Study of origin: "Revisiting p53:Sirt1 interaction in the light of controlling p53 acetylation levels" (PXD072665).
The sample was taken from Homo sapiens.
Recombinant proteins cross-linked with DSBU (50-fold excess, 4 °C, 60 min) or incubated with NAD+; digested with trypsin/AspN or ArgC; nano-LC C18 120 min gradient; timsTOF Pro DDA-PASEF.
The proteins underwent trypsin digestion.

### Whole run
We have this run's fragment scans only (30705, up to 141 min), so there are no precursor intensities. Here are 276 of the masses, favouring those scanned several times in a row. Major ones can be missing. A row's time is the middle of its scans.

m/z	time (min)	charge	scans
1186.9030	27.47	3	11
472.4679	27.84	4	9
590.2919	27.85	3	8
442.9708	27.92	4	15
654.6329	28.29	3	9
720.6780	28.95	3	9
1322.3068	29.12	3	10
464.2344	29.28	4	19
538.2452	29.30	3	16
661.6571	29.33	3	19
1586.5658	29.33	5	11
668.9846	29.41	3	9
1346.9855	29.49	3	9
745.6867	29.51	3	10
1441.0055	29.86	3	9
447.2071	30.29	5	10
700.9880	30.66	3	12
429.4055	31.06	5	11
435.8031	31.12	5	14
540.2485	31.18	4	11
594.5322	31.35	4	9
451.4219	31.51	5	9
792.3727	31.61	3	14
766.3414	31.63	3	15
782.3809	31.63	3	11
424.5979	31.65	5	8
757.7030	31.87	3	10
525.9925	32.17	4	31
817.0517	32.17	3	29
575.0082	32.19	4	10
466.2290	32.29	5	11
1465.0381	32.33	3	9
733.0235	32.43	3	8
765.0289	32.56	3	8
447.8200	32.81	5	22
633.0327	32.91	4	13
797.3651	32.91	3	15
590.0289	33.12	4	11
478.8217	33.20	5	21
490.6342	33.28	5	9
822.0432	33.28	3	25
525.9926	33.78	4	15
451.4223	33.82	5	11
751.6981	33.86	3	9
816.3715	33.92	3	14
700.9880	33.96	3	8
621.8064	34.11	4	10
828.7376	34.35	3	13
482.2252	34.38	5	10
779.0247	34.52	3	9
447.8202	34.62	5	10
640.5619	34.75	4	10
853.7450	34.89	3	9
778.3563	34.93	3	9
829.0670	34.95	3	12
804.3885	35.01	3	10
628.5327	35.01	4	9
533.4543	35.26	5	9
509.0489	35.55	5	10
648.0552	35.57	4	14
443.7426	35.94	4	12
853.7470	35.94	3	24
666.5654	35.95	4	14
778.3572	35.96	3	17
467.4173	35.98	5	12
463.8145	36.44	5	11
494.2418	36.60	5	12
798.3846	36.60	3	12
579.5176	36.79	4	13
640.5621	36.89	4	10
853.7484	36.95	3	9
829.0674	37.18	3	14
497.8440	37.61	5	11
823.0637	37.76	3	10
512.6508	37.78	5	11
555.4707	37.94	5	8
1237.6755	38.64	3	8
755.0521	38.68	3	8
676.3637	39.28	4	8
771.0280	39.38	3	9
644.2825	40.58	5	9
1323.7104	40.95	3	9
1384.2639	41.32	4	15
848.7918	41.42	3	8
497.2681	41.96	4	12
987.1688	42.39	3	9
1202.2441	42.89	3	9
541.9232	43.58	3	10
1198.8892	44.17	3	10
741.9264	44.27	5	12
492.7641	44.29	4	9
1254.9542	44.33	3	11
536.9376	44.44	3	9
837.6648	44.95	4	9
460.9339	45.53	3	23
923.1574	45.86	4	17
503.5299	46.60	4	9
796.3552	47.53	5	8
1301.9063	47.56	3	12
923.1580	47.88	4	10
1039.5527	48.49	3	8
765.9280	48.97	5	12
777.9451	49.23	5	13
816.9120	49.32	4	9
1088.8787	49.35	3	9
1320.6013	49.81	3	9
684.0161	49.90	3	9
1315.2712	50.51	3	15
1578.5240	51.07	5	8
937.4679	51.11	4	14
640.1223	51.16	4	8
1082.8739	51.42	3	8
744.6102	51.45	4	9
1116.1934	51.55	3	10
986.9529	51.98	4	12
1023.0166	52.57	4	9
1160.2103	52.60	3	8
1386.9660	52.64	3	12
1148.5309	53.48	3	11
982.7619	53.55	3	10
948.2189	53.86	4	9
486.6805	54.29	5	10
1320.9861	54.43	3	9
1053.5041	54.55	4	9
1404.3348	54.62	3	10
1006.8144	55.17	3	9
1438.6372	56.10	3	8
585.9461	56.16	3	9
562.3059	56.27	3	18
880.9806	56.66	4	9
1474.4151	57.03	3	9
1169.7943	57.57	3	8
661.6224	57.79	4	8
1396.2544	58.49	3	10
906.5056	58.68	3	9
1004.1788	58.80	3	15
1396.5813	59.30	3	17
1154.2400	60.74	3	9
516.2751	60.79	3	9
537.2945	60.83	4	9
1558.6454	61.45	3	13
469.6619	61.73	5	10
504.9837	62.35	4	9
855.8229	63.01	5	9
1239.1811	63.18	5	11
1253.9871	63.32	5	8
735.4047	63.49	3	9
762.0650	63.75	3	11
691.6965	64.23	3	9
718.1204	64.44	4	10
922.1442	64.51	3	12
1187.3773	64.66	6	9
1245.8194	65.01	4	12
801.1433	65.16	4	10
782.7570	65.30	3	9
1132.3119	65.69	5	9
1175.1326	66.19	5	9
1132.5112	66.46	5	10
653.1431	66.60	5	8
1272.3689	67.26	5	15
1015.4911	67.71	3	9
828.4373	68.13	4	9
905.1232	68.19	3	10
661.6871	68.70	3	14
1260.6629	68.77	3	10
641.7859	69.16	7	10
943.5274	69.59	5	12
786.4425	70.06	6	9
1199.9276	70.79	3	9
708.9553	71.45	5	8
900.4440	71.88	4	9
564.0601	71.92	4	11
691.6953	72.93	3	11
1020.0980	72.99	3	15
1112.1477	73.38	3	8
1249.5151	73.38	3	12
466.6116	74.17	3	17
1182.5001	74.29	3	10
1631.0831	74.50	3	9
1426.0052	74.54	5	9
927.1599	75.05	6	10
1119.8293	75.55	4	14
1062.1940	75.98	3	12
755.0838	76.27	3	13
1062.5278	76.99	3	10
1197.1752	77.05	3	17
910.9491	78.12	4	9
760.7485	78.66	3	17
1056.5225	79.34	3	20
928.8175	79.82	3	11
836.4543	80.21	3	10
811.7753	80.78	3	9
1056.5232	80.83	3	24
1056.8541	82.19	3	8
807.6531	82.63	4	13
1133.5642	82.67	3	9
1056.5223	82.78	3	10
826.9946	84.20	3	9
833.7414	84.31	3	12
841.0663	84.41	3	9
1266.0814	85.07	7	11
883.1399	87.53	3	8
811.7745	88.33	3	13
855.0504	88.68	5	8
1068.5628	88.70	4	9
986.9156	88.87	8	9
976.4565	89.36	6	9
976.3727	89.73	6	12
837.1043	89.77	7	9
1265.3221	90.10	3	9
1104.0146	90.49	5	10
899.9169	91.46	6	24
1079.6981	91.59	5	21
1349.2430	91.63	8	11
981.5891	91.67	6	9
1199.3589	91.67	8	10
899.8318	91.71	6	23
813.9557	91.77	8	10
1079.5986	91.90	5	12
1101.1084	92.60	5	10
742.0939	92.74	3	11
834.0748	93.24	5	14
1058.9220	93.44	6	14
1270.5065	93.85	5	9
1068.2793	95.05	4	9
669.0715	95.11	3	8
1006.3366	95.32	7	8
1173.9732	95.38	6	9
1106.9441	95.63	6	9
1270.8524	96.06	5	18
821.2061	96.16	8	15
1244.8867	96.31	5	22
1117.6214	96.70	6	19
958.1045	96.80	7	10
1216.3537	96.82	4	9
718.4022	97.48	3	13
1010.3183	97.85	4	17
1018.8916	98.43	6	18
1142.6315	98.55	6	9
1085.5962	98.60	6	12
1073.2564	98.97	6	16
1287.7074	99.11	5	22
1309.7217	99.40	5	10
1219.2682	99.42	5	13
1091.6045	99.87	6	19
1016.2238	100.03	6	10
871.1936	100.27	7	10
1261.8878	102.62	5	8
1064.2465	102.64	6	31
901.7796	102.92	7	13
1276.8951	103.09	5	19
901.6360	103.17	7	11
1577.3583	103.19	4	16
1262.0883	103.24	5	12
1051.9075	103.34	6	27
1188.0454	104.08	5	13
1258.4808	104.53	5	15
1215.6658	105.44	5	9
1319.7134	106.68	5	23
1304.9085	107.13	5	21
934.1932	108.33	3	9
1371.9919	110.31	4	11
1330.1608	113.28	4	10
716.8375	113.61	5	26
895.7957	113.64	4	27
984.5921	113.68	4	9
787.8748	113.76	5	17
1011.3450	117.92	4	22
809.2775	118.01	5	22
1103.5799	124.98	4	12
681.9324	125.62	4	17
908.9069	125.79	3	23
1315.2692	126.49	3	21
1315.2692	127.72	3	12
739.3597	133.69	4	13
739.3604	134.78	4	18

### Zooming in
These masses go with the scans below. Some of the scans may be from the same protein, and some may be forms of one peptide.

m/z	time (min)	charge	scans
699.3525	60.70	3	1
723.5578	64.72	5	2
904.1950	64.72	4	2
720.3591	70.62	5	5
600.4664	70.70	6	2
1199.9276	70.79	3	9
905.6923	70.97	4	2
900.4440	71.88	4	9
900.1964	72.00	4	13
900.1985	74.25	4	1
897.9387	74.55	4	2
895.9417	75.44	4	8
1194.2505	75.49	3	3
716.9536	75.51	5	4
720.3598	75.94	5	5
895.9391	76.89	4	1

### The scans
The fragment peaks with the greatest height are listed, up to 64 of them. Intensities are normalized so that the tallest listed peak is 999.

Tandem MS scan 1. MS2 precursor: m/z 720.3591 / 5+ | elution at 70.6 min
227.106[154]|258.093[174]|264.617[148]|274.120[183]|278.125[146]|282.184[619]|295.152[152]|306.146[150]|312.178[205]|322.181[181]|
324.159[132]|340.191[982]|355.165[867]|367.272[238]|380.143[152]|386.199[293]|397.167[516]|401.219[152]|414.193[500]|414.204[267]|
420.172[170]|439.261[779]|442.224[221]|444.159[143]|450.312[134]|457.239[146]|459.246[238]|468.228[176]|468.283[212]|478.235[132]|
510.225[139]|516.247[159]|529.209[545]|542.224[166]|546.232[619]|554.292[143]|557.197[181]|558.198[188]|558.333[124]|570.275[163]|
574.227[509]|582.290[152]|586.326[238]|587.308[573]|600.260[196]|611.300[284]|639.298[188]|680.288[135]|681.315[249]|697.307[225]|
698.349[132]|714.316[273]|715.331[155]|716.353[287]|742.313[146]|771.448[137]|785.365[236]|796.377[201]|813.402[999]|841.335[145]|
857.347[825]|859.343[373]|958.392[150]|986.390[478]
Fragment assignments:
ion	m/z
y2+ +HR	312.18
y3+ +F	459.25
y4+ +Q	587.31
y5+ +E	716.35
y6+ +P	813.40
b2+ +C[+57.0215]P	258.09
b3+ +R	414.19
b4+ +C[+57.0215]	574.23
b6+ +PA	742.31
b7+ +D	857.35
b8+ +E	986.39
b9++ +P	542.22
y2-NH3+	295.15
y3-NH3+	442.22
y4-NH3+	570.28
y5-H2O+	698.35
y6-NH3+	796.38
b3-NH3+	397.17
b4-NH3+	557.20
b7-H2O++	420.17
a3+	386.20
a4+	546.23
a8+	958.39
int. PLA	282.18
int. EPL	340.19
int. PEQ	355.17
int. GENL	414.20
int. PEIV	439.26
int. C[+57.0215]PAD	444.16
int. KPEI	468.28
int. PADEP	510.23
int. PEIVF	586.33
Shortlist:
1. C[+57.0215]PRC[+57.0215]PADEPLAIMKPEIVFFGENLPEQFHR (90%)

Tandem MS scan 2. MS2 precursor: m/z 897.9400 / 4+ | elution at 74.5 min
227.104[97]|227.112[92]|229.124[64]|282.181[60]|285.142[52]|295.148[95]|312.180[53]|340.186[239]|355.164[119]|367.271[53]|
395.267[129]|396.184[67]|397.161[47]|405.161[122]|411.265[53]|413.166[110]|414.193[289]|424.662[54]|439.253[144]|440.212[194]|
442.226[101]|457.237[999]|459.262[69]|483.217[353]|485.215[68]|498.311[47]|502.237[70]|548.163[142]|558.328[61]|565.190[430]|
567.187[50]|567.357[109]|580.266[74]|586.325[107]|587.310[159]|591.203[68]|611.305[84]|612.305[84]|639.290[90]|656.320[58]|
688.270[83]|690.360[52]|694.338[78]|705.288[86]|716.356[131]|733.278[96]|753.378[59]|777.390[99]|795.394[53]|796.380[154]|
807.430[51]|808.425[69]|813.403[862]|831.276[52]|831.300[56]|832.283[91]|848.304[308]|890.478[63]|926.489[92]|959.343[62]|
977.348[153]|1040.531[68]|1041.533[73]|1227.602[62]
Fragment assignments:
ion	m/z
y2+ +HR	312.18
y4+ +QF	587.31
y5+ +E	716.36
y6+ +P	813.40
y7+ +L	926.49
y8+ +N	1040.53
b3+ +C[+57.0215]PR	414.19
b4+ +C[+47.9847]	565.19
b6+ +PA	733.28
b7+ +D	848.30
b7++	424.66
b8+ +E	977.35
y2-NH3+	295.15
y3-NH3+	442.23
y6-H2O+	795.39
y6-NH3+	796.38
b3-H2O+	396.18
b3-NH3+	397.16
b4-NH3+	548.16
b7-NH3+	831.28
b8-H2O+	959.34
a6+	705.29
int. EP	227.10
int. PLA	282.18
int. EPL	340.19
int. PEQ	355.16
int. PLAI	395.27
int. PADE	413.17
int. PEIVF	586.33
int. PEQFH	639.29
int. PRC[+47.9847]PAD	688.27
y8+ M+1	1041.53
Shortlist:
1. C[+57.0215]PRC[+47.9847]PADEPLAIMKPEIVFFGENLPEQFHR (40%)
2. something else (60%)

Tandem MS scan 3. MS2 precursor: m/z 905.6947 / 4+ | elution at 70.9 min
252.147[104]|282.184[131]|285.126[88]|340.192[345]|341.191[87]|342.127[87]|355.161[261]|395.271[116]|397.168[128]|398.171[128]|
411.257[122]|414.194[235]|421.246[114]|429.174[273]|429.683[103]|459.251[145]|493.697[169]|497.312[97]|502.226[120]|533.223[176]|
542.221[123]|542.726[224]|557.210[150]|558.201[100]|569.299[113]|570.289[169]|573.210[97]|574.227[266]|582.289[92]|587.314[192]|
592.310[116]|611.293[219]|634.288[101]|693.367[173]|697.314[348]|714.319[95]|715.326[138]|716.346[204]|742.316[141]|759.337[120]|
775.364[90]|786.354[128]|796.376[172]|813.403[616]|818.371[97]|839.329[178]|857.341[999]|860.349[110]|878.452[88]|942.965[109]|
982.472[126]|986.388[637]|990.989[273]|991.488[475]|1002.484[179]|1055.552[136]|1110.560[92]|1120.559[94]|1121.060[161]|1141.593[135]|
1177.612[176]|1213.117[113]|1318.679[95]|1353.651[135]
Fragment assignments:
ion	m/z
y3+ +FHR	459.25
y4+ +Q	587.31
y5+ +E	716.35
y6+ +P	813.40
y16++	990.99
y18++ +MK	1120.56
b3+ +C[+57.0215]PR	414.19
b4+ +C[+57.0215]	574.23
b6+ +PA	742.32
b7+ +D	857.34
b7++	429.17
b8+ +E	986.39
b8++	493.70
b9++ +P	542.22
b11++ +LA	634.29
y4-H2O+	569.30
y4-NH3+	570.29
y6-NH3+	796.38
y16-NH3++	982.47
b3-NH3+	397.17
b7-H2O+	839.33
b9-H2O++	533.22
a6+	714.32
int. PLA	282.18
int. PEQ	355.16
int. PRC[+57.0215]PA	582.29
int. PRC[+57.0215]PAD	697.31
y16++ M+1	991.49
y18++ M+1	1121.06
Shortlist:
1. C[+57.0215]PRC[+57.0215]PADEPLAIMKPEIVFFGENLPEQFHR with a sodium ion in place of a proton (+21.982 Da) (unlocalised) (40%)
2. something else (60%)

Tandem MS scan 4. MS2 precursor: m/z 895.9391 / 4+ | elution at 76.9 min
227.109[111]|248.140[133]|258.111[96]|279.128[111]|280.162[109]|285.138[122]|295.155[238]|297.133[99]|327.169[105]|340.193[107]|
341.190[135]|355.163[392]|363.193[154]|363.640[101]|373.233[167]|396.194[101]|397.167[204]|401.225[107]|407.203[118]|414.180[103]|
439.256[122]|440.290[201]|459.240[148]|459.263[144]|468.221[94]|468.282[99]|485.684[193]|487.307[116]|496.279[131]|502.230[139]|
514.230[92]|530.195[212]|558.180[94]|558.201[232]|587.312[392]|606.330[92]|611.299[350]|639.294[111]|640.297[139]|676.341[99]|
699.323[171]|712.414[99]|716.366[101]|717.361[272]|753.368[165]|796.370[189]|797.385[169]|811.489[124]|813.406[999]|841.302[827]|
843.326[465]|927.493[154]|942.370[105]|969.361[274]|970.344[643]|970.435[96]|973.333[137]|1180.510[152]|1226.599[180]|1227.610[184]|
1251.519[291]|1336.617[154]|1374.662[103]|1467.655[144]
Fragment assignments:
ion	m/z
y4+	587.31
y6+ +PE	813.41
y6++	407.20
y10+	1226.60
b3+ +C[+39.9949]PR	397.17
b8+	969.36
y2-NH3+	295.16
y5-NH3+	699.32
y6-NH3+	796.37
int. PEQ	355.16
int. PEIV	439.26
int. KPEI	468.28
int. PEQF	502.23
int. PEQFH	639.29
y10+ M+1	1227.61
Shortlist:
1. C[+39.9949]PRC[+57.0215]PADEPLAIMKPEIVFFGENLPEQFHR (35%)
2. something else (65%)

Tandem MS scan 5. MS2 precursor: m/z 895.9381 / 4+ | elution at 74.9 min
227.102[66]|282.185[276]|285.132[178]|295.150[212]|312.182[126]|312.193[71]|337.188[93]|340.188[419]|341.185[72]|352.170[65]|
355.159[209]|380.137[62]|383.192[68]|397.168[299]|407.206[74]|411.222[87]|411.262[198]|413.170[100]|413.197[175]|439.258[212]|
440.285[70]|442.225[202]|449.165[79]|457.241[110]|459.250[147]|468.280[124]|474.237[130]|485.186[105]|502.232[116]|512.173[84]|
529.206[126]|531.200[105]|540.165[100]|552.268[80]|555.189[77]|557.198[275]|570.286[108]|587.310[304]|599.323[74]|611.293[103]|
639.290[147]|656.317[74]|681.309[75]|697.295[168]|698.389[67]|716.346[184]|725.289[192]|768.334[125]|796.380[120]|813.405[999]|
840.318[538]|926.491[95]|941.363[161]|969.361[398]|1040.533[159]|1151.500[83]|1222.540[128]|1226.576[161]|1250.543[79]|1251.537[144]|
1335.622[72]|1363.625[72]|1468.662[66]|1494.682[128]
Compared with scan 1, the neutral mass is about 17.04 Da lighter. Shared peaks include scan 1's y2+, y3+, y4+, y5+ and y6+. Shifted by that mass: scan 1's b3+ to 397.17, b4+ to 557.20, b6+ to 725.29, b7+ to 840.32, b8+ to 969.36.
Fragment assignments:
ion	m/z
y2+ +HR	312.18
y3+ +F	459.25
y4+ +Q	587.31
y5+ +E	716.35
y6+ +P	813.41
y6++	407.21
y7+ +L	926.49
y8+ +N	1040.53
b3+ +C[+39.9949]PR	397.17
b4+ +C[+57.0215]	557.20
b6+ +PA	725.29
b7+ +D	840.32
b8+ +E	969.36
b8++	485.19
b11+ +PLA	1250.54
b12+ +I	1363.63
b13+ +M	1494.68
y2-NH3+	295.15
y3-NH3+	442.23
y4-NH3+	570.29
y6-NH3+	796.38
b3-NH3+	380.14
a4+	529.21
a6+	697.30
a8+	941.36
a11+	1222.54
a12+	1335.62
int. EP	227.10
int. PLA	282.19
int. EPL	340.19
int. FFG	352.17
int. PADE	413.17
int. QFH	413.20
int. PEIV	439.26
int. PEQF	502.23
int. PEQFH	639.29
Shortlist:
1. C[+39.9949]PRC[+57.0215]PADEPLAIMKPEIVFFGENLPEQFHR (70%)
2. something else (30%)

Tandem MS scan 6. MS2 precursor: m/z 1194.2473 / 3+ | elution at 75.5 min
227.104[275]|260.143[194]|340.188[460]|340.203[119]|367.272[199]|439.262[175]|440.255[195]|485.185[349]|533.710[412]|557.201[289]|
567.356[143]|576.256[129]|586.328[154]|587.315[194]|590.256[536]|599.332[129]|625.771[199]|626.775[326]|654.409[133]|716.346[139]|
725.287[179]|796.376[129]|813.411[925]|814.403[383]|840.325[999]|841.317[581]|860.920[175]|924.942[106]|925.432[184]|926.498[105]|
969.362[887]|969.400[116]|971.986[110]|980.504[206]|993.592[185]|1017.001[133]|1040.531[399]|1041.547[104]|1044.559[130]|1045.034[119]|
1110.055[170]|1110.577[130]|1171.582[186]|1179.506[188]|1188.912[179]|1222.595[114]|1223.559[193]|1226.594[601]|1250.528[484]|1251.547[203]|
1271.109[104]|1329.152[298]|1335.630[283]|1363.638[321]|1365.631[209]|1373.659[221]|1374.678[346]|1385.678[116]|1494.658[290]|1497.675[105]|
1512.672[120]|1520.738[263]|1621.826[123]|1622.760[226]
Against scan 1, this peptide measures about 17.04 Da lighter. The peaks in common include scan 1's y4+, y5+ and y6+. Moved by the same mass, divided by the ion's charge: scan 1's b4+ to 557.20, b6+ to 725.29, b7+ to 840.33, b8+ to 969.36, b9++ to 533.71.
Fragment assignments:
ion	m/z
y4+	587.32
y5+ +E	716.35
y6+ +P	813.41
y7+ +L	926.50
y8+ +N	1040.53
y10+ +GE	1226.59
y11+ +F	1373.66
y12+ +F	1520.74
b4+	557.20
b6+ +PA	725.29
b7+ +D	840.33
b8+ +E	969.36
b8++	485.19
b9++ +P	533.71
b10+ +L	1179.51
b10++	590.26
b11+ +A	1250.53
b11++	625.77
b12+ +I	1363.64
b13+ +M	1494.66
b14+ +K	1622.76
b16++ +PE	924.94
b22++	1271.11
y6-NH3+	796.38
a12+	1335.63
int. EP	227.10
int. MK	260.14
int. EPL	340.19
int. PEIV	439.26
int. PEIVF	586.33
int. PLAIMK	654.41
Shortlist:
1. C[+39.9949]PRC[+57.0215]PADEPLAIMKPEIVFFGENLPEQFHR (70%)
2. something else (30%)

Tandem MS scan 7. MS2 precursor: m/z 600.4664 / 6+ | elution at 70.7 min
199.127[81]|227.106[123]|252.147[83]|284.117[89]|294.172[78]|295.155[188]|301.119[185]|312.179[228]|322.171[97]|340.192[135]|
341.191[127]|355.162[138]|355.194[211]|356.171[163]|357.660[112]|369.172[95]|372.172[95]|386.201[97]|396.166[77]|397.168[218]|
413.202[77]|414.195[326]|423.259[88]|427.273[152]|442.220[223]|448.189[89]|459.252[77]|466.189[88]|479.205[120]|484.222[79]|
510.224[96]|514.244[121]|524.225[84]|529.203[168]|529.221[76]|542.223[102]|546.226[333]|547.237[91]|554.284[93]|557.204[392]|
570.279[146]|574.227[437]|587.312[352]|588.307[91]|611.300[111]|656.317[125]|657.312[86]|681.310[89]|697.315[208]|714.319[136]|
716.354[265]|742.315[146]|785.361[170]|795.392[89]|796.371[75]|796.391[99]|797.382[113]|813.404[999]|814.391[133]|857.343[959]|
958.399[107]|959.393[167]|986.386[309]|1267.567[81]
The same neutral mass as scan 1, at another charge and at about the same time. Shared peaks include that scan's b7+, b8+, b9++, y2+, y3+, y4+, y5+ and y6+.
Fragment assignments:
ion	m/z
y2+ +HR	312.18
y3+ +F	459.25
y4+ +Q	587.31
y5+ +E	716.35
y6+ +P	813.40
b3+ +C[+57.0215]PR	414.20
b4+ +C[+57.0215]	574.23
b6+ +PA	742.32
b7+ +D	857.34
b8+ +E	986.39
b9++ +P	542.22
b11+ +LA	1267.57
y2-NH3+	295.16
y3-NH3+	442.22
y4-NH3+	570.28
y6-H2O+	795.39
y6-NH3+	796.37
b3-NH3+	397.17
b4-NH3+	557.20
a3+	386.20
a6+	714.32
a8+	958.40
int. EP	227.11
int. GEN	301.12
int. EPL	340.19
int. PEQ	355.16
int. FGEN	448.19
int. PADEP	510.22
int. PRC[+57.0215]PAD	697.32
Shortlist:
1. C[+57.0215]PRC[+57.0215]PADEPLAIMKPEIVFFGENLPEQFHR (90%)

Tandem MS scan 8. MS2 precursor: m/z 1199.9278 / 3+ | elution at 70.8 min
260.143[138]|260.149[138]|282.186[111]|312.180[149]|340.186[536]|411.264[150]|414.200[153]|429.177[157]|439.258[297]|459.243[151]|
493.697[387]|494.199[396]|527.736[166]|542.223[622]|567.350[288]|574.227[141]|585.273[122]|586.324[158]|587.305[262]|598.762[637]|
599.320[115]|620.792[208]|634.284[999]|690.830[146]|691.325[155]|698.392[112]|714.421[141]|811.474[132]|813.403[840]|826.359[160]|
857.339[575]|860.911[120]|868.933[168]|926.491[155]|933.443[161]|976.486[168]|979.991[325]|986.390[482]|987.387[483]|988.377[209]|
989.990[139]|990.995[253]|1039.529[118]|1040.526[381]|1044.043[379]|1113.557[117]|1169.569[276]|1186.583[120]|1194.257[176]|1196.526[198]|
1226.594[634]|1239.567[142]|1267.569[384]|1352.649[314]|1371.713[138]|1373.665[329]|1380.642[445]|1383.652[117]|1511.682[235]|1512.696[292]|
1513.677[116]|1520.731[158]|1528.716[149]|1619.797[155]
The same neutral mass as scan 1, at another charge and at about the same time. Recurring here: scan 1's b4+, b7+, b8+, b9++, y2+, y3+, y4+ and y6+.
Fragment assignments:
ion	m/z
y2+ +HR	312.18
y3+ +F	459.24
y4+ +Q	587.31
y6+ +PE	813.40
y7+ +L	926.49
y8+ +N	1040.53
y9+ +E	1169.57
y10+ +G	1226.59
y11+ +F	1373.67
y12+ +F	1520.73
y13+ +V	1619.80
y16++ +PEI	979.99
y17++ +K	1044.04
b3+ +C[+57.0215]PR	414.20
b4+ +C[+57.0215]	574.23
b7+ +PAD	857.34
b7++	429.18
b8+ +E	986.39
b8++	493.70
b9++ +P	542.22
b10+ +L	1196.53
b10++	598.76
b11+ +A	1267.57
b11++	634.28
b12+ +I	1380.64
b12++	690.83
b13+ +M	1511.68
b15++ +KP	868.93
b16++ +E	933.44
b17++ +I	989.99
b18++ +V	1039.53
b20++ +FF	1186.58
a11+	1239.57
a12+	1352.65
p-NH3+++	1194.26
int. MK	260.14
int. EPL	340.19
int. PEIV	439.26
int. PEIVF	586.32
b8++ M+1	494.20
b8+ M+1	987.39
b13+ M+1	1512.70
Shortlist:
1. C[+57.0215]PRC[+57.0215]PADEPLAIMKPEIVFFGENLPEQFHR (99%)

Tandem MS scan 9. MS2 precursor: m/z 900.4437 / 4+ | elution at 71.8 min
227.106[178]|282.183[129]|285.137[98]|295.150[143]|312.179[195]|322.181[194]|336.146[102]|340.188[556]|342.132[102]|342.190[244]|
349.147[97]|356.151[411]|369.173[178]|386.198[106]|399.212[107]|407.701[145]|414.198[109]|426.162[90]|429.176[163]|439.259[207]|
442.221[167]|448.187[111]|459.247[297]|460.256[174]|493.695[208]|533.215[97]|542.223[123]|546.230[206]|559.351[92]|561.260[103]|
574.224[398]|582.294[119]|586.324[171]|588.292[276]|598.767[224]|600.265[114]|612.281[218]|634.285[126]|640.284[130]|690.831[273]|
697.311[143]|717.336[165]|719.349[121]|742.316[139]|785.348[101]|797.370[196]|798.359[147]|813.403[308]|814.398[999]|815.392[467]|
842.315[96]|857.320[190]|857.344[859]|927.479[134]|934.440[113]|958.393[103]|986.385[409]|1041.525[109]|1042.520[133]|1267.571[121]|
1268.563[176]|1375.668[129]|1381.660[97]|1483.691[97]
Against scan 8, the neutral mass is about 0.98 Da heavier. The peaks in common include that scan's b8++, b9++, b10++, b11+, b11++, b12++, y2+ and y3+. Shifted by that mass: scan 8's y4+ to 588.29, y6+ to 814.40, y7+ to 927.48, y8+ to 1041.53.
Fragment assignments:
ion	m/z
y2+ +HR	312.18
y3+ +F	459.25
y4+ +Q[+0.9840]	588.29
y5+ +E	717.34
y6+ +P	814.40
y6++	407.70
y7+ +L	927.48
y8+ +N	1041.53
b3+ +C[+57.0215]PR	414.20
b4+ +C[+57.0215]	574.22
b5++ +P	336.15
b6+ +A	742.32
b7+ +D	857.34
b7++	429.18
b8+ +E	986.39
b8++	493.70
b9++ +P	542.22
b10++ +L	598.77
b11+ +A	1267.57
b11++	634.29
b12++ +I	690.83
y2-NH3+	295.15
y3-NH3+	442.22
y6-NH3+	797.37
b9-H2O++	533.22
a3+	386.20
a4+	546.23
a8+	958.39
int. EP	227.11
int. PLA	282.18
int. FH	285.14
int. EPL	340.19
int. DEP	342.13
int. PEIV	439.26
int. FGEN	448.19
int. PEIVF	586.32
int. PRC[+57.0215]PAD	697.31
y8+ M+1	1042.52
b11+ M+1	1268.56
Shortlist:
1. C[+57.0215]PRC[+57.0215]PADEPLAIMKPEIVFFGENLPEQ[+0.9840]FHR (98%)

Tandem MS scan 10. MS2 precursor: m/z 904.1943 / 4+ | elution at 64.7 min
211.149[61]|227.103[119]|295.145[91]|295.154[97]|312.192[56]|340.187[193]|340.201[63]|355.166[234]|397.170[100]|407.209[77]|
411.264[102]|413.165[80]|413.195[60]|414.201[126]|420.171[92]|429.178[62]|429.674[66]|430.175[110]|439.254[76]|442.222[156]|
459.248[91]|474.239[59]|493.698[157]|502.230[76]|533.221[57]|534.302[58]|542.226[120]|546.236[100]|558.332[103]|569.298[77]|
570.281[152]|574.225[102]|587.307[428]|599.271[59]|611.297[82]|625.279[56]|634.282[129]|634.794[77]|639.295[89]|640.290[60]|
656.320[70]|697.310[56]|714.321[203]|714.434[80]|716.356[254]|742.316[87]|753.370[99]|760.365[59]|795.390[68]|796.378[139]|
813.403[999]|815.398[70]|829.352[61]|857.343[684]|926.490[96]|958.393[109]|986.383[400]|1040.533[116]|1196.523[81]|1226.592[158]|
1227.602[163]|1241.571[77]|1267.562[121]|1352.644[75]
Against scan 8, this peptide measures about 15.99 Da heavier. Shared peaks include that scan's b11+, b11++, y3+, y4+, y6+, y7+, y8+ and y10+.
Fragment assignments:
ion	m/z
y3+ +FHR	459.25
y4+ +Q	587.31
y5+ +E	716.36
y6+ +P	813.40
y6++	407.21
y7+ +L	926.49
y8+ +N	1040.53
y10+ +GE	1226.59
b4+	574.23
b6+ +PA	742.32
b7+ +D	857.34
b7++	429.18
b8+ +E	986.38
b8++	493.70
b9++ +P	542.23
b10+ +L	1196.52
b11+ +A	1267.56
b11++	634.28
y2-NH3+	295.15
y3-NH3+	442.22
y4-H2O+	569.30
y4-NH3+	570.28
y6-H2O+	795.39
y6-NH3+	796.38
b3-NH3+	397.17
b7-H2O++	420.17
b9-H2O++	533.22
b11-H2O++	625.28
a6+	714.32
a7+	829.35
a8+	958.39
int. EP	227.10
int. FF	295.15
int. EPL	340.19
int. PEQ	355.17
int. QFH	413.20
int. GENL	414.20
int. PEIV	439.25
int. PEQF	502.23
int. PEQFH	639.30
int. PRC[+57.0215]PAD	697.31
y10+ M+1	1227.60
Shortlist:
1. C[+57.0215]PRC[+57.0215]PADEPLAIM[+15.9949]KPEIVFFGENLPEQFHR (90%)

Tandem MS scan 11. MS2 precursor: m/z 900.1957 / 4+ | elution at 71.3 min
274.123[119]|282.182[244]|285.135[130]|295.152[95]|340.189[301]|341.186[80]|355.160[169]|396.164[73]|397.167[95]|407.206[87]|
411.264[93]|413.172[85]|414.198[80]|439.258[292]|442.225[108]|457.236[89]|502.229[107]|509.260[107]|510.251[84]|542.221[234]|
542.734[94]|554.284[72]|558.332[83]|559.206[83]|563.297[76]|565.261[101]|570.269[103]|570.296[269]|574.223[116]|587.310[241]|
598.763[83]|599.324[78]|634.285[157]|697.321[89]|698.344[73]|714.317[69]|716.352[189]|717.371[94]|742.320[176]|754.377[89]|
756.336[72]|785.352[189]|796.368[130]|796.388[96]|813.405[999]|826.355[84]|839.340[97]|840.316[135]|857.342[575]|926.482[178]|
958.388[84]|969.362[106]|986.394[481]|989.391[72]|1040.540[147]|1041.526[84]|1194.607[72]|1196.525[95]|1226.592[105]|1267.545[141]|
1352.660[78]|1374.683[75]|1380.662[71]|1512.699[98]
Same neutral mass as scan 7, at another charge. The peaks in common include that scan's b6+, b7+, b8+, b9++, b11+, y4+, y5+ and y6+.
Fragment assignments:
ion	m/z
y4+	587.31
y5+ +E	716.35
y6+ +P	813.41
y6++	407.21
y7+ +L	926.48
y8+ +N	1040.54
y10+ +GE	1226.59
b3+ +C[+57.0215]PR	414.20
b4+ +C[+57.0215]	574.22
b6+ +PA	742.32
b7+ +D	857.34
b8+ +E	986.39
b9++ +P	542.22
b10+ +L	1196.53
b10++	598.76
b11+ +A	1267.55
b11++	634.29
b12+ +I	1380.66
b13++ +M	756.34
y2-NH3+	295.15
y3-NH3+	442.23
y4-NH3+	570.27
y5-H2O+	698.34
y6-NH3+	796.37
b3-NH3+	397.17
b7-H2O+	839.34
b7-NH3+	840.32
b8-NH3+	969.36
a6+	714.32
a8+	958.39
a12+	1352.66
int. PLA	282.18
int. FH	285.14
int. EPL	340.19
int. PEQ	355.16
int. PADE	413.17
int. PEIV	439.26
int. PEQF	502.23
Shortlist:
1. C[+57.0215]PRC[+57.0215]PADEPLAIMKPEIVFFGENLPEQFHR (99%)

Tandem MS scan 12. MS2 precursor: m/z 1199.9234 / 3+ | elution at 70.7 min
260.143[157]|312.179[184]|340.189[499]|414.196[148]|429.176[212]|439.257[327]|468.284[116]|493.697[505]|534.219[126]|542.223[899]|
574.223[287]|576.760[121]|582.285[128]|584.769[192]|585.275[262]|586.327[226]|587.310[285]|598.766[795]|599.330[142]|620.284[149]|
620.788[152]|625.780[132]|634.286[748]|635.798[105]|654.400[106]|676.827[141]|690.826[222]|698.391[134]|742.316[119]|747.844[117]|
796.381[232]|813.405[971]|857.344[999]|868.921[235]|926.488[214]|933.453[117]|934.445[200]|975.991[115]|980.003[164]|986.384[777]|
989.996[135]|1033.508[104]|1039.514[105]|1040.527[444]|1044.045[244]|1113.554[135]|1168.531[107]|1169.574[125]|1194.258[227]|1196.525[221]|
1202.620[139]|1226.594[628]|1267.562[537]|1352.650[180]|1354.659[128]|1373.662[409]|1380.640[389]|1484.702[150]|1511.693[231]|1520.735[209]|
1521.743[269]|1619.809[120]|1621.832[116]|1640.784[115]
The same neutral mass as scan 11, at another charge. Shared peaks include scan 11's b11+, b11++, b12+, y4+, y6+, y7+, y8+ and y10+.
Fragment assignments:
ion	m/z
y2+ +HR	312.18
y4+ +QF	587.31
y6+ +PE	813.41
y7+ +L	926.49
y8+ +N	1040.53
y9+ +E	1169.57
y10+ +G	1226.59
y11+ +F	1373.66
y12+ +F	1520.74
y13+ +V	1619.81
y16++ +PEI	980.00
y17++ +K	1044.05
b3+ +C[+57.0215]PR	414.20
b4+ +C[+57.0215]	574.22
b6+ +PA	742.32
b7+ +D	857.34
b7++	429.18
b8+ +E	986.38
b8++	493.70
b9++ +P	542.22
b10+ +L	1196.53
b10++	598.77
b11+ +A	1267.56
b11++	634.29
b12+ +I	1380.64
b12++	690.83
b13+ +M	1511.69
b15++ +KP	868.92
b18++ +EIV	1039.51
y6-NH3+	796.38
a10+	1168.53
a12+	1352.65
p-NH3+++	1194.26
int. MK	260.14
int. EPL	340.19
int. PEIV	439.26
int. KPEI	468.28
int. PRC[+57.0215]PA	582.29
int. PEIVF	586.33
int. PLAIMK	654.40
y12+ M+1	1521.74
Shortlist:
1. C[+57.0215]PRC[+57.0215]PADEPLAIMKPEIVFFGENLPEQFHR (99%)

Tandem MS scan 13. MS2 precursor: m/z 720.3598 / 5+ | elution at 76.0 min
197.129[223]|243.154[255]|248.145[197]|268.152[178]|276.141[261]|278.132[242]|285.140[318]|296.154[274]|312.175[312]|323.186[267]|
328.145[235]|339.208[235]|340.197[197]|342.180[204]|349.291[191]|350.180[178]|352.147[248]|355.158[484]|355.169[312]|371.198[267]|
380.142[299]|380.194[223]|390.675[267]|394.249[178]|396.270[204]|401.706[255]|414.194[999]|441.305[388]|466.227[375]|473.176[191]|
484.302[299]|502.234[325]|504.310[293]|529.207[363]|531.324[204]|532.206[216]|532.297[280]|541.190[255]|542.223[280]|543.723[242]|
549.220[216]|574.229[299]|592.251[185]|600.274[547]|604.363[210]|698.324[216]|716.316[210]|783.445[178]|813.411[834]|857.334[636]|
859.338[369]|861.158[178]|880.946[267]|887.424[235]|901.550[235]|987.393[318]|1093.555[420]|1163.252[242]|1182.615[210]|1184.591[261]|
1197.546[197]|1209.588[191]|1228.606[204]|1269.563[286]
The same neutral mass as scan 8, at another charge, but 5 min later. Recurring here: that scan's b3+, b4+, b7+, b9++, y2+ and y6+.
Fragment assignments:
ion	m/z
y2+ +HR	312.18
y6+	813.41
b3+ +C[+57.0215]PR	414.19
b4+ +C[+57.0215]	574.23
b7+ +PAD	857.33
b9++ +EP	542.22
y5-H2O+	698.32
y10-NH3+	1209.59
int. PEQF	502.23
Shortlist:
1. C[+57.0215]PRC[+57.0215]PADEPLAIMKPEIVFFGENLPEQFHR (60%)
2. something else (40%)

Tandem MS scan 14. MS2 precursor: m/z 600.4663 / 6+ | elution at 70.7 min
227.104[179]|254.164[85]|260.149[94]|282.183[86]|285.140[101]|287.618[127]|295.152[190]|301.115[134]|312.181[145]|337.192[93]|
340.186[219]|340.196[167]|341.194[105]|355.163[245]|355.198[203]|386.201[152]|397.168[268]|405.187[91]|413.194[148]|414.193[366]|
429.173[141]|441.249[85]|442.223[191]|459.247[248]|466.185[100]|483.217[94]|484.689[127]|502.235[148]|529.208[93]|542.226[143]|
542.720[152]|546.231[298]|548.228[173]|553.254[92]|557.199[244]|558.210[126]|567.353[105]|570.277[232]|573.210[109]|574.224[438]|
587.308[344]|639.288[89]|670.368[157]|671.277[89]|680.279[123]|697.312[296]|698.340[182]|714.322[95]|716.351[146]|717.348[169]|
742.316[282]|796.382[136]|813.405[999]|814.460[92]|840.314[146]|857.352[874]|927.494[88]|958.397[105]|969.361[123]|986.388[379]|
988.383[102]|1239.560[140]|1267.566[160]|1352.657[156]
The same neutral mass as scan 11, in a different charge state. Recurring here: scan 11's b6+, b7+, b8+, b9++, b11+, y4+, y5+ and y6+.
Fragment assignments:
ion	m/z
y2+ +HR	312.18
y3+ +F	459.25
y4+ +Q	587.31
y5+ +E	716.35
y6+ +P	813.41
b3+ +C[+57.0215]PR	414.19
b4+ +C[+57.0215]	574.22
b4++	287.62
b5+ +P	671.28
b6+ +A	742.32
b7+ +D	857.35
b7++	429.17
b8+ +E	986.39
b9++ +P	542.23
b11+ +LA	1267.57
y2-NH3+	295.15
y3-NH3+	442.22
y4-NH3+	570.28
y5-H2O+	698.34
y6-NH3+	796.38
b3-NH3+	397.17
b4-NH3+	557.20
b7-NH3+	840.31
b8-NH3+	969.36
b8-H2O++	484.69
a3+	386.20
a4+	546.23
a6+	714.32
a8+	958.40
a11+	1239.56
int. EP	227.10
int. PR	254.16
int. PLA	282.18
int. GEN	301.12
int. KPE-H2O	337.19
int. EPL	340.19
int. PEQ	355.16
int. KPE	355.20
int. QFH	413.19
int. PEQF	502.24
int. PEQFH	639.29
int. PRC[+57.0215]PAD	697.31
Shortlist:
1. C[+57.0215]PRC[+57.0215]PADEPLAIMKPEIVFFGENLPEQFHR (90%)

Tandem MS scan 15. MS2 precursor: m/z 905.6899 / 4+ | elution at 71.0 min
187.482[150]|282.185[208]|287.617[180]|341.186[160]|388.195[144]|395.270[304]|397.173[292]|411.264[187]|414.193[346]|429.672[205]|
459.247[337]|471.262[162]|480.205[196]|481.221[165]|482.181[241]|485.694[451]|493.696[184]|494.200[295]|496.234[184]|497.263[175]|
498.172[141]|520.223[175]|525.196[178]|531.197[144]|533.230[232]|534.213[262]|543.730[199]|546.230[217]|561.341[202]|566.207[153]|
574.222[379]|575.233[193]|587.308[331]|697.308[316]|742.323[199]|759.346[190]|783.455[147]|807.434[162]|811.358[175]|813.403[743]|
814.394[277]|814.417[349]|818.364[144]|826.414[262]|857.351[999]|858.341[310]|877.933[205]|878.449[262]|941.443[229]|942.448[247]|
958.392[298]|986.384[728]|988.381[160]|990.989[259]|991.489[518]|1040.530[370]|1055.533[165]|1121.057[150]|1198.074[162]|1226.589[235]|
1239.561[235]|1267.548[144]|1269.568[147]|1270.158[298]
Fragment assignments:
ion	m/z
y3+ +FHR	459.25
y4+ +Q	587.31
y6+ +PE	813.40
y8+ +NL	1040.53
y14++	877.93
y15++ +E	942.45
y16++ +P	990.99
b3+ +C[+57.0215]PR	414.19
b4+ +C[+57.0215]	574.22
b4++	287.62
b6+ +PA	742.32
b7+ +D	857.35
b8+ +E	986.38
b8++	493.70
b11+ +PLA	1267.55
b3-NH3+	397.17
a4+	546.23
a8+	958.39
a11+	1239.56
int. PRC[+57.0215]PAD	697.31
y16++ M+1	991.49
Shortlist:
1. C[+57.0215]PRC[+57.0215]PADEPLAIMKPEIVFFGENLPEQFHR and a sodium ion in place of a proton (+21.982 Da), position not fixed by the fragments (40%)
2. something else (60%)

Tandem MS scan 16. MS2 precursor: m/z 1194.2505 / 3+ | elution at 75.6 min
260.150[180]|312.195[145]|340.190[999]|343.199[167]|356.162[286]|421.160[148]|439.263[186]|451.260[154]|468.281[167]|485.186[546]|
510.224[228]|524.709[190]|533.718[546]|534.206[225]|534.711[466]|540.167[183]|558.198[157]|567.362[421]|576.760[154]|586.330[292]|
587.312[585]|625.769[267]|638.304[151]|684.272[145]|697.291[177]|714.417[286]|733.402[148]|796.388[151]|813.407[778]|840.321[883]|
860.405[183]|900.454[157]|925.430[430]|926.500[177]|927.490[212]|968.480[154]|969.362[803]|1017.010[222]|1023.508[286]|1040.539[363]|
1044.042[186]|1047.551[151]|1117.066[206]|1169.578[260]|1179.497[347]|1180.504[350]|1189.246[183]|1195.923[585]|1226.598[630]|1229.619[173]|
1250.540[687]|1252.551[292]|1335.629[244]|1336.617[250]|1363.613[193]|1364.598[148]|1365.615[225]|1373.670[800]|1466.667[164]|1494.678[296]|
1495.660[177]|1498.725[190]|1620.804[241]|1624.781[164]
Compared with scan 12, this peptide measures about 17.02 Da lighter. Shared peaks include scan 12's y4+, y6+, y7+, y8+, y9+, y10+, y11+ and y17++. Moved by the same mass, divided by the ion's charge: that scan's b7+ to 840.32, b8+ to 969.36, b8++ to 485.19, b9++ to 533.72, b10+ to 1179.50.
Fragment assignments:
ion	m/z
y4+	587.31
y6+ +PE	813.41
y7+ +L	926.50
y8+ +N	1040.54
y9+ +E	1169.58
y10+ +G	1226.60
y11+ +F	1373.67
y17++	1044.04
b7+	840.32
b8+ +E	969.36
b8++	485.19
b9++ +P	533.72
b10+ +L	1179.50
b11+ +A	1250.54
b11++	625.77
b12+ +I	1363.61
b13+ +M	1494.68
b15++ +KP	860.41
y6-NH3+	796.39
y8-NH3+	1023.51
b4-NH3+	540.17
b9-H2O++	524.71
a12+	1335.63
a13+	1466.67
int. EPL	340.19
int. PADEP	510.22
int. PEIVF	586.33
int. PEIVFF	733.40
b10+ M+1	1180.50
Shortlist:
1. C[+39.9949]PRC[+57.0215]PADEPLAIMKPEIVFFGENLPEQFHR (70%)
2. something else (30%)

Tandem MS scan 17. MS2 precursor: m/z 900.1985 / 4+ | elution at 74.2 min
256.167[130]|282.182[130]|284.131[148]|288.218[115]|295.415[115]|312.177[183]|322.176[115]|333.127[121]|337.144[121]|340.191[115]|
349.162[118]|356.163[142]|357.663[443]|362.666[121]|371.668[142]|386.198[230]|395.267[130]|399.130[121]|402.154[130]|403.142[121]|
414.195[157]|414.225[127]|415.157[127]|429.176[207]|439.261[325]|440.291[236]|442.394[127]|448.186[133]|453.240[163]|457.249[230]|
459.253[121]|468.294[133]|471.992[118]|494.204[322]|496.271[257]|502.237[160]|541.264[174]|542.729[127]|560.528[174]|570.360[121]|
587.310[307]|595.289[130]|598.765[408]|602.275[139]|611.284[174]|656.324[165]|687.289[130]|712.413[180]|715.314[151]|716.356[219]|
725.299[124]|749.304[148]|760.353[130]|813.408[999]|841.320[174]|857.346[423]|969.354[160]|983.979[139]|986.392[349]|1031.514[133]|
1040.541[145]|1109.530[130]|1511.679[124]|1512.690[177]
The same neutral mass as scan 8, at another charge, but 3 min later. Recurring here: that scan's b8+, b10++, b13+, y2+, y3+, y4+, y6+ and y8+.
Fragment assignments:
ion	m/z
y2+ +HR	312.18
y3+ +F	459.25
y4+ +Q	587.31
y5+ +E	716.36
y6+ +P	813.41
y8+ +NL	1040.54
b3+ +C[+57.0215]PR	414.20
b6++ +C[+57.0215]PA	371.67
b7+ +D	857.35
b7++	429.18
b8+ +E	986.39
b10++ +PL	598.77
b13+ +AIM	1511.68
b6-NH3+	725.30
b8-NH3+	969.35
a3+	386.20
int. PLA	282.18
int. EPL-H2O	322.18
int. EPL	340.19
int. PLAI	395.27
int. PEIV	439.26
int. FGEN	448.19
int. PEQF	502.24
b13+ M+1	1512.69
Shortlist:
1. C[+57.0215]PRC[+57.0215]PADEPLAIMKPEIVFFGENLPEQFHR (90%)

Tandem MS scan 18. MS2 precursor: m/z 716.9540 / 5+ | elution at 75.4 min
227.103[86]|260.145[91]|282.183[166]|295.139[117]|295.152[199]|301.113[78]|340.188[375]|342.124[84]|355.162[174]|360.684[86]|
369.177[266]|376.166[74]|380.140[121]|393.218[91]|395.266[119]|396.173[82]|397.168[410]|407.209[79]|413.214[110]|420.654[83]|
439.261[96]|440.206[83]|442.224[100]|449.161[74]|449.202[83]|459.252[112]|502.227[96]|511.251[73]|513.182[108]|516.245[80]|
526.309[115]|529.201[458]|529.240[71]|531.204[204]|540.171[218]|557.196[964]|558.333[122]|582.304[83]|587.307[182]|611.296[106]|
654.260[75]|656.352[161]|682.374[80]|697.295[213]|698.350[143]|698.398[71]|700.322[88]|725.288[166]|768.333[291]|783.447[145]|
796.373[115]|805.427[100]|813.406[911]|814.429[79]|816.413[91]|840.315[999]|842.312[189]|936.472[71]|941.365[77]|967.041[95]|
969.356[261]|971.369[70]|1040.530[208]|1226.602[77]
Fragment assignments:
ion	m/z
y3+ +FHR	459.25
y4+ +Q	587.31
y6+ +PE	813.41
y6++	407.21
y8+ +NL	1040.53
y10+ +GE	1226.60
b3+ +C[+39.9949]PR	397.17
b4+ +C[+57.0215]	557.20
b5+ +P	654.26
b6+ +A	725.29
b7+ +D	840.32
b7++	420.65
b8+ +E	969.36
y2-NH3+	295.15
y3-NH3+	442.22
y5-H2O+	698.35
y6-NH3+	796.37
b3-NH3+	380.14
b4-NH3+	540.17
a3+	369.18
a4+	529.20
a6+	697.30
a8+	941.37
int. EP	227.10
int. MK	260.15
int. PLA	282.18
int. GEN	301.11
int. EPL	340.19
int. PEQ	355.16
int. PLAI	395.27
int. PLAIM	526.31
Shortlist:
1. C[+39.9949]PRC[+57.0215]PADEPLAIMKPEIVFFGENLPEQFHR (40%)
2. something else (60%)

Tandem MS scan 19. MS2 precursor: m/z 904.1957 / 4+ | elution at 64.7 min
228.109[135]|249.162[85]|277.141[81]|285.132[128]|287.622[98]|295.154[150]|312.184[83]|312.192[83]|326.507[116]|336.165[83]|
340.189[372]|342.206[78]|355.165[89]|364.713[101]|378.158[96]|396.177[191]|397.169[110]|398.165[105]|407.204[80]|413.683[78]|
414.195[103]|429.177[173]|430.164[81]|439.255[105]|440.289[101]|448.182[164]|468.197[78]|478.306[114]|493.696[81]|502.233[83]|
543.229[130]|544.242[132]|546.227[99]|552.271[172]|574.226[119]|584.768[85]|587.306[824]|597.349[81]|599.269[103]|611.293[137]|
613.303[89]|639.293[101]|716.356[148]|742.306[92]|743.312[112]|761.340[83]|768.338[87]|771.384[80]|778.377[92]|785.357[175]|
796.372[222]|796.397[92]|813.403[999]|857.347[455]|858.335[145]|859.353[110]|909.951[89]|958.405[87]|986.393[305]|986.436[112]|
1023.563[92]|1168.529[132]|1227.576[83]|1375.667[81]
Same precursor as scan 10 and at about the same time. Shared peaks include that scan's b7+, b7++, b8+, b8++, y4+, y5+, y6+ and y6++.
Fragment assignments:
ion	m/z
y2+ +HR	312.18
y4+ +QF	587.31
y5+ +E	716.36
y6+ +P	813.40
y6++	407.20
b3+ +C[+57.0215]PR	414.20
b4+ +C[+57.0215]	574.23
b4++	287.62
b6+ +PA	742.31
b7+ +D	857.35
b7++	429.18
b8+ +E	986.39
b8++	493.70
y2-NH3+	295.15
y6-NH3+	796.37
b3-H2O+	396.18
b3-NH3+	397.17
int. EPL	340.19
int. EIV	342.21
int. PEQ	355.17
int. PEIV	439.26
int. M[+15.9949]KPE	502.23
int. PEQFH	639.29
Shortlist:
1. C[+57.0215]PRC[+57.0215]PADEPLAIM[+15.9949]KPEIVFFGENLPEQFHR (85%)
2. something else (15%)

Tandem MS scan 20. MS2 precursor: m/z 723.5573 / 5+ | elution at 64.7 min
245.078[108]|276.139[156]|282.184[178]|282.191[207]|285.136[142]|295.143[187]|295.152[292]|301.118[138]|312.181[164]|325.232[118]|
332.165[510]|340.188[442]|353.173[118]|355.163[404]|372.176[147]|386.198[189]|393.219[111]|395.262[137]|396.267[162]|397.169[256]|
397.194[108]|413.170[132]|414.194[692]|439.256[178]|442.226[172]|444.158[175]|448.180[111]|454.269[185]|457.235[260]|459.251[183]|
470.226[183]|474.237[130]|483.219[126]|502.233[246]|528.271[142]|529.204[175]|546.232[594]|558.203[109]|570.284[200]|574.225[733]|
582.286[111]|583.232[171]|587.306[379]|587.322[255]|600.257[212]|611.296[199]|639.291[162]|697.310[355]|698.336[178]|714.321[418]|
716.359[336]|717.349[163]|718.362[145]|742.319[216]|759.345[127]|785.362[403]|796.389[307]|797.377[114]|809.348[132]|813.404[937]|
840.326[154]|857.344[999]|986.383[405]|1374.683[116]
Same neutral mass as scan 10, at another charge and at about the same time. Shared peaks include that scan's b4+, b6+, b7+, b8+, y3+, y4+, y5+ and y6+.
Fragment assignments:
ion	m/z
y2+ +HR	312.18
y3+ +F	459.25
y4+ +Q	587.31
y5+ +E	716.36
y6+ +P	813.40
b3+ +C[+57.0215]PR	414.19
b4+ +C[+57.0215]	574.23
b6+ +PA	742.32
b7+ +D	857.34
b8+ +E	986.38
y2-NH3+	295.15
y3-NH3+	442.23
y4-NH3+	570.28
y5-H2O+	698.34
y6-NH3+	796.39
b3-NH3+	397.17
b7-NH3+	840.33
a3+	386.20
a4+	546.23
a6+	714.32
int. DE	245.08
int. M[+15.9949]K	276.14
int. PLA	282.18
int. FH	285.14
int. GEN	301.12
int. AIM[+15.9949]	332.17
int. EPL	340.19
int. PEQ	355.16
int. PADE	413.17
int. PEIV	439.26
int. C[+57.0215]PAD	444.16
int. M[+15.9949]KPE	502.23
int. PRC[+57.0215]PA	582.29
int. PEQFH	639.29
int. PRC[+57.0215]PAD	697.31
Shortlist:
1. C[+57.0215]PRC[+57.0215]PADEPLAIM[+15.9949]KPEIVFFGENLPEQFHR (85%)
2. something else (15%)

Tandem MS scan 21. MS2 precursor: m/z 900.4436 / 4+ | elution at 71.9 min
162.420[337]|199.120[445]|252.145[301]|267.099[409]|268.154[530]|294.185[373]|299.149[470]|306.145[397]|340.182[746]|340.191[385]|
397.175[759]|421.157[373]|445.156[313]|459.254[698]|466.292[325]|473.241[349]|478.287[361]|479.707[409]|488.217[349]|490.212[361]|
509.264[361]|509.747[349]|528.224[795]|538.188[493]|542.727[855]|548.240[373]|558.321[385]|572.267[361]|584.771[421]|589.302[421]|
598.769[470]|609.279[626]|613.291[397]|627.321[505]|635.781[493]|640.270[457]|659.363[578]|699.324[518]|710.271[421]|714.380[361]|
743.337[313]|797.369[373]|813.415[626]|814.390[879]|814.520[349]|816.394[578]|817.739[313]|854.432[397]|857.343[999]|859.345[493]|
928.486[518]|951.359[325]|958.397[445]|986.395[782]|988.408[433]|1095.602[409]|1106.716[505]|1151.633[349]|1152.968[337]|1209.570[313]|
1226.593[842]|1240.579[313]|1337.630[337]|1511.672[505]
Fragment assignments:
ion	m/z
y3+ +FHR	459.25
y6+ +PEQ	813.42
y10+	1226.59
b7+	857.34
b8+ +E	986.40
b10++ +PL	598.77
b13+ +AIM	1511.67
y5-NH3+	699.32
y10-NH3+	1209.57
b3-NH3+	397.18
a8+	958.40
Shortlist:
1. C[+57.0215]PRC[+57.0215]PADEPLAIMKPEIVFFGENLPEQFHR at M+1 (40%)
2. C[+57.0215]PRC[+57.0215]PADEPLAIMKPEIVFFGENLPEQ[+0.9840]FHR (10%)
3. something else (50%)

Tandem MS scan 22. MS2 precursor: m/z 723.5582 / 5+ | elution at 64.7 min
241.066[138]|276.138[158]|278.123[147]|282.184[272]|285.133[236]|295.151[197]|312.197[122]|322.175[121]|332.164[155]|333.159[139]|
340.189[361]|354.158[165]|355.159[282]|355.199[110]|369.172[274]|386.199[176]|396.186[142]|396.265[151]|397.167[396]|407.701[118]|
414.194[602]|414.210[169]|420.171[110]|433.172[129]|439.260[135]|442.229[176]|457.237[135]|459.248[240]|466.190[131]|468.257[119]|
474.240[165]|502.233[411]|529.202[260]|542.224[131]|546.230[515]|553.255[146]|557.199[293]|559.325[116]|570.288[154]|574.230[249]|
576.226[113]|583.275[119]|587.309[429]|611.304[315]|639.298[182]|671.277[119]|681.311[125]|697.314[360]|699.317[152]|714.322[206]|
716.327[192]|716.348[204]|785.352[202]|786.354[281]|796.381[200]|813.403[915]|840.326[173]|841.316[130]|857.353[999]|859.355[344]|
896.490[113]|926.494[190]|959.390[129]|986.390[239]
Same neutral mass as scan 19, at another charge and at about the same time. Recurring here: scan 19's b3+, b4+, b7+, b8+, y4+, y5+ and y6+.
Fragment assignments:
ion	m/z
y3+ +FHR	459.25
y4+ +Q	587.31
y5+ +E	716.35
y6+ +P	813.40
y7+ +L	926.49
b3+ +C[+57.0215]PR	414.19
b4+ +C[+57.0215]	574.23
b5+ +P	671.28
b7+ +AD	857.35
b8+ +E	986.39
b9++ +P	542.22
y2-NH3+	295.15
y3-NH3+	442.23
y4-NH3+	570.29
y5-NH3+	699.32
y6-NH3+	796.38
b3-H2O+	396.19
b3-NH3+	397.17
b4-NH3+	557.20
b7-NH3+	840.33
b7-H2O++	420.17
a3+	386.20
a4+	546.23
int. M[+15.9949]K	276.14
int. PLA	282.18
int. AIM[+15.9949]	332.16
int. EPL	340.19
int. KPE	355.20
int. PEIV	439.26
int. M[+15.9949]KPE	502.23
int. PRC[+57.0215]PAD	697.31
Shortlist:
1. C[+57.0215]PRC[+57.0215]PADEPLAIM[+15.9949]KPEIVFFGENLPEQFHR (90%)

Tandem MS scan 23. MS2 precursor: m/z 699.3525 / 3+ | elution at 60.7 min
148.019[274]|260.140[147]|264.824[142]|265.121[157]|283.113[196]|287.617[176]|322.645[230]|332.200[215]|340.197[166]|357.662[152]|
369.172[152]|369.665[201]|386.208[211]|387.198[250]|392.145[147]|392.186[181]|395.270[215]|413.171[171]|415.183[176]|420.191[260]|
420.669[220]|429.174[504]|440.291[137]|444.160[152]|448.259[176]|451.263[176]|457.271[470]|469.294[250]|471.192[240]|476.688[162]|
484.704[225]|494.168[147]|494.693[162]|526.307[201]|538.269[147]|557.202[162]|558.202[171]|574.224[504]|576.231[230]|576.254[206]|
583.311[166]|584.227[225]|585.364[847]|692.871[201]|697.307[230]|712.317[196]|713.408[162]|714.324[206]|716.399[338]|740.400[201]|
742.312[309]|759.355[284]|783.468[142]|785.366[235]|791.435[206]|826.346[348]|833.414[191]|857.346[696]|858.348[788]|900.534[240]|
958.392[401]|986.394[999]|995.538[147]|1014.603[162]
Compared with scan 12, the neutral mass is about 1501.71 Da lighter. Shared peaks include that scan's b4+, b6+, b7+, b7++ and b8+.
Fragment assignments:
ion	m/z
y4+	457.27
y5+ +K	585.36
y6+ +M	716.40
y8+ +AI	900.53
b4+	574.22
b4++	287.62
b6+ +PA	742.31
b7+ +D	857.35
b7++	429.17
b8+ +E	986.39
y15-NH3++	833.41
b4-NH3+	557.20
b7-NH3++	420.67
a6+	714.32
a8+	958.39
int. PLAI	395.27
int. PADE	413.17
int. C[+57.0215]PAD	444.16
int. PLAIM	526.31
Shortlist:
1. C[+57.0215]PRC[+57.0215]PADEPLAIMKPEIV (90%)

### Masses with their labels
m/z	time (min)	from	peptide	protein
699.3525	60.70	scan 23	C[+57.0215]PRC[+57.0215]PADEPLAIMKPEIV	SIRT1
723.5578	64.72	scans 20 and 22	C[+57.0215]PRC[+57.0215]PADEPLAIM[+15.9949]KPEIVFFGENLPEQFHR	SIRT1
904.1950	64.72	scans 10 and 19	C[+57.0215]PRC[+57.0215]PADEPLAIM[+15.9949]KPEIVFFGENLPEQFHR	SIRT1
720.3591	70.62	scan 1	C[+57.0215]PRC[+57.0215]PADEPLAIMKPEIVFFGENLPEQFHR	SIRT1
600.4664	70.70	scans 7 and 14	C[+57.0215]PRC[+57.0215]PADEPLAIMKPEIVFFGENLPEQFHR	SIRT1
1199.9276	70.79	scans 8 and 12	C[+57.0215]PRC[+57.0215]PADEPLAIMKPEIVFFGENLPEQFHR	SIRT1
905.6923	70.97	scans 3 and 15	C[+57.0215]PRC[+57.0215]PADEPLAIMKPEIVFFGENLPEQFHR with a sodium ion in place of a proton (+21.982 Da); the site is not settled (only a guess)	SIRT1, if the peptide is right
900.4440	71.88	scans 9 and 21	C[+57.0215]PRC[+57.0215]PADEPLAIMKPEIVFFGENLPEQ[+0.9840]FHR	SIRT1
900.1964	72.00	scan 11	C[+57.0215]PRC[+57.0215]PADEPLAIMKPEIVFFGENLPEQFHR	SIRT1
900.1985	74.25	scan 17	C[+57.0215]PRC[+57.0215]PADEPLAIMKPEIVFFGENLPEQFHR	SIRT1
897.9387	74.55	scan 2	C[+57.0215]PRC[+47.9847]PADEPLAIMKPEIVFFGENLPEQFHR (only a guess)	SIRT1, if the peptide is right
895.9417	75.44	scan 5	C[+39.9949]PRC[+57.0215]PADEPLAIMKPEIVFFGENLPEQFHR (uncertain)	SIRT1, if the peptide is right
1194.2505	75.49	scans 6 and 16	C[+39.9949]PRC[+57.0215]PADEPLAIMKPEIVFFGENLPEQFHR (uncertain)	SIRT1, if the peptide is right
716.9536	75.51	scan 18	C[+39.9949]PRC[+57.0215]PADEPLAIMKPEIVFFGENLPEQFHR (only a guess)	SIRT1, if the peptide is right
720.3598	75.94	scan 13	C[+57.0215]PRC[+57.0215]PADEPLAIMKPEIVFFGENLPEQFHR (uncertain)	SIRT1, if the peptide is right
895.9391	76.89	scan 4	C[+39.9949]PRC[+57.0215]PADEPLAIMKPEIVFFGENLPEQFHR (only a guess)	SIRT1, if the peptide is right

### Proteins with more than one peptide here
- Scans 1, 7, 8, 9, 10, 11, 12, 14, 17, 19, 20, 22 and 23: 2 peptides of NAD-dependent protein deacetylase sirtuin-1 (SIRT1, Q96EB6). These scans cover residues 395-424 of its 747 residues. Scans 2, 3, 4, 5, 6, 13, 15, 16, 18 and 21 may belong here too.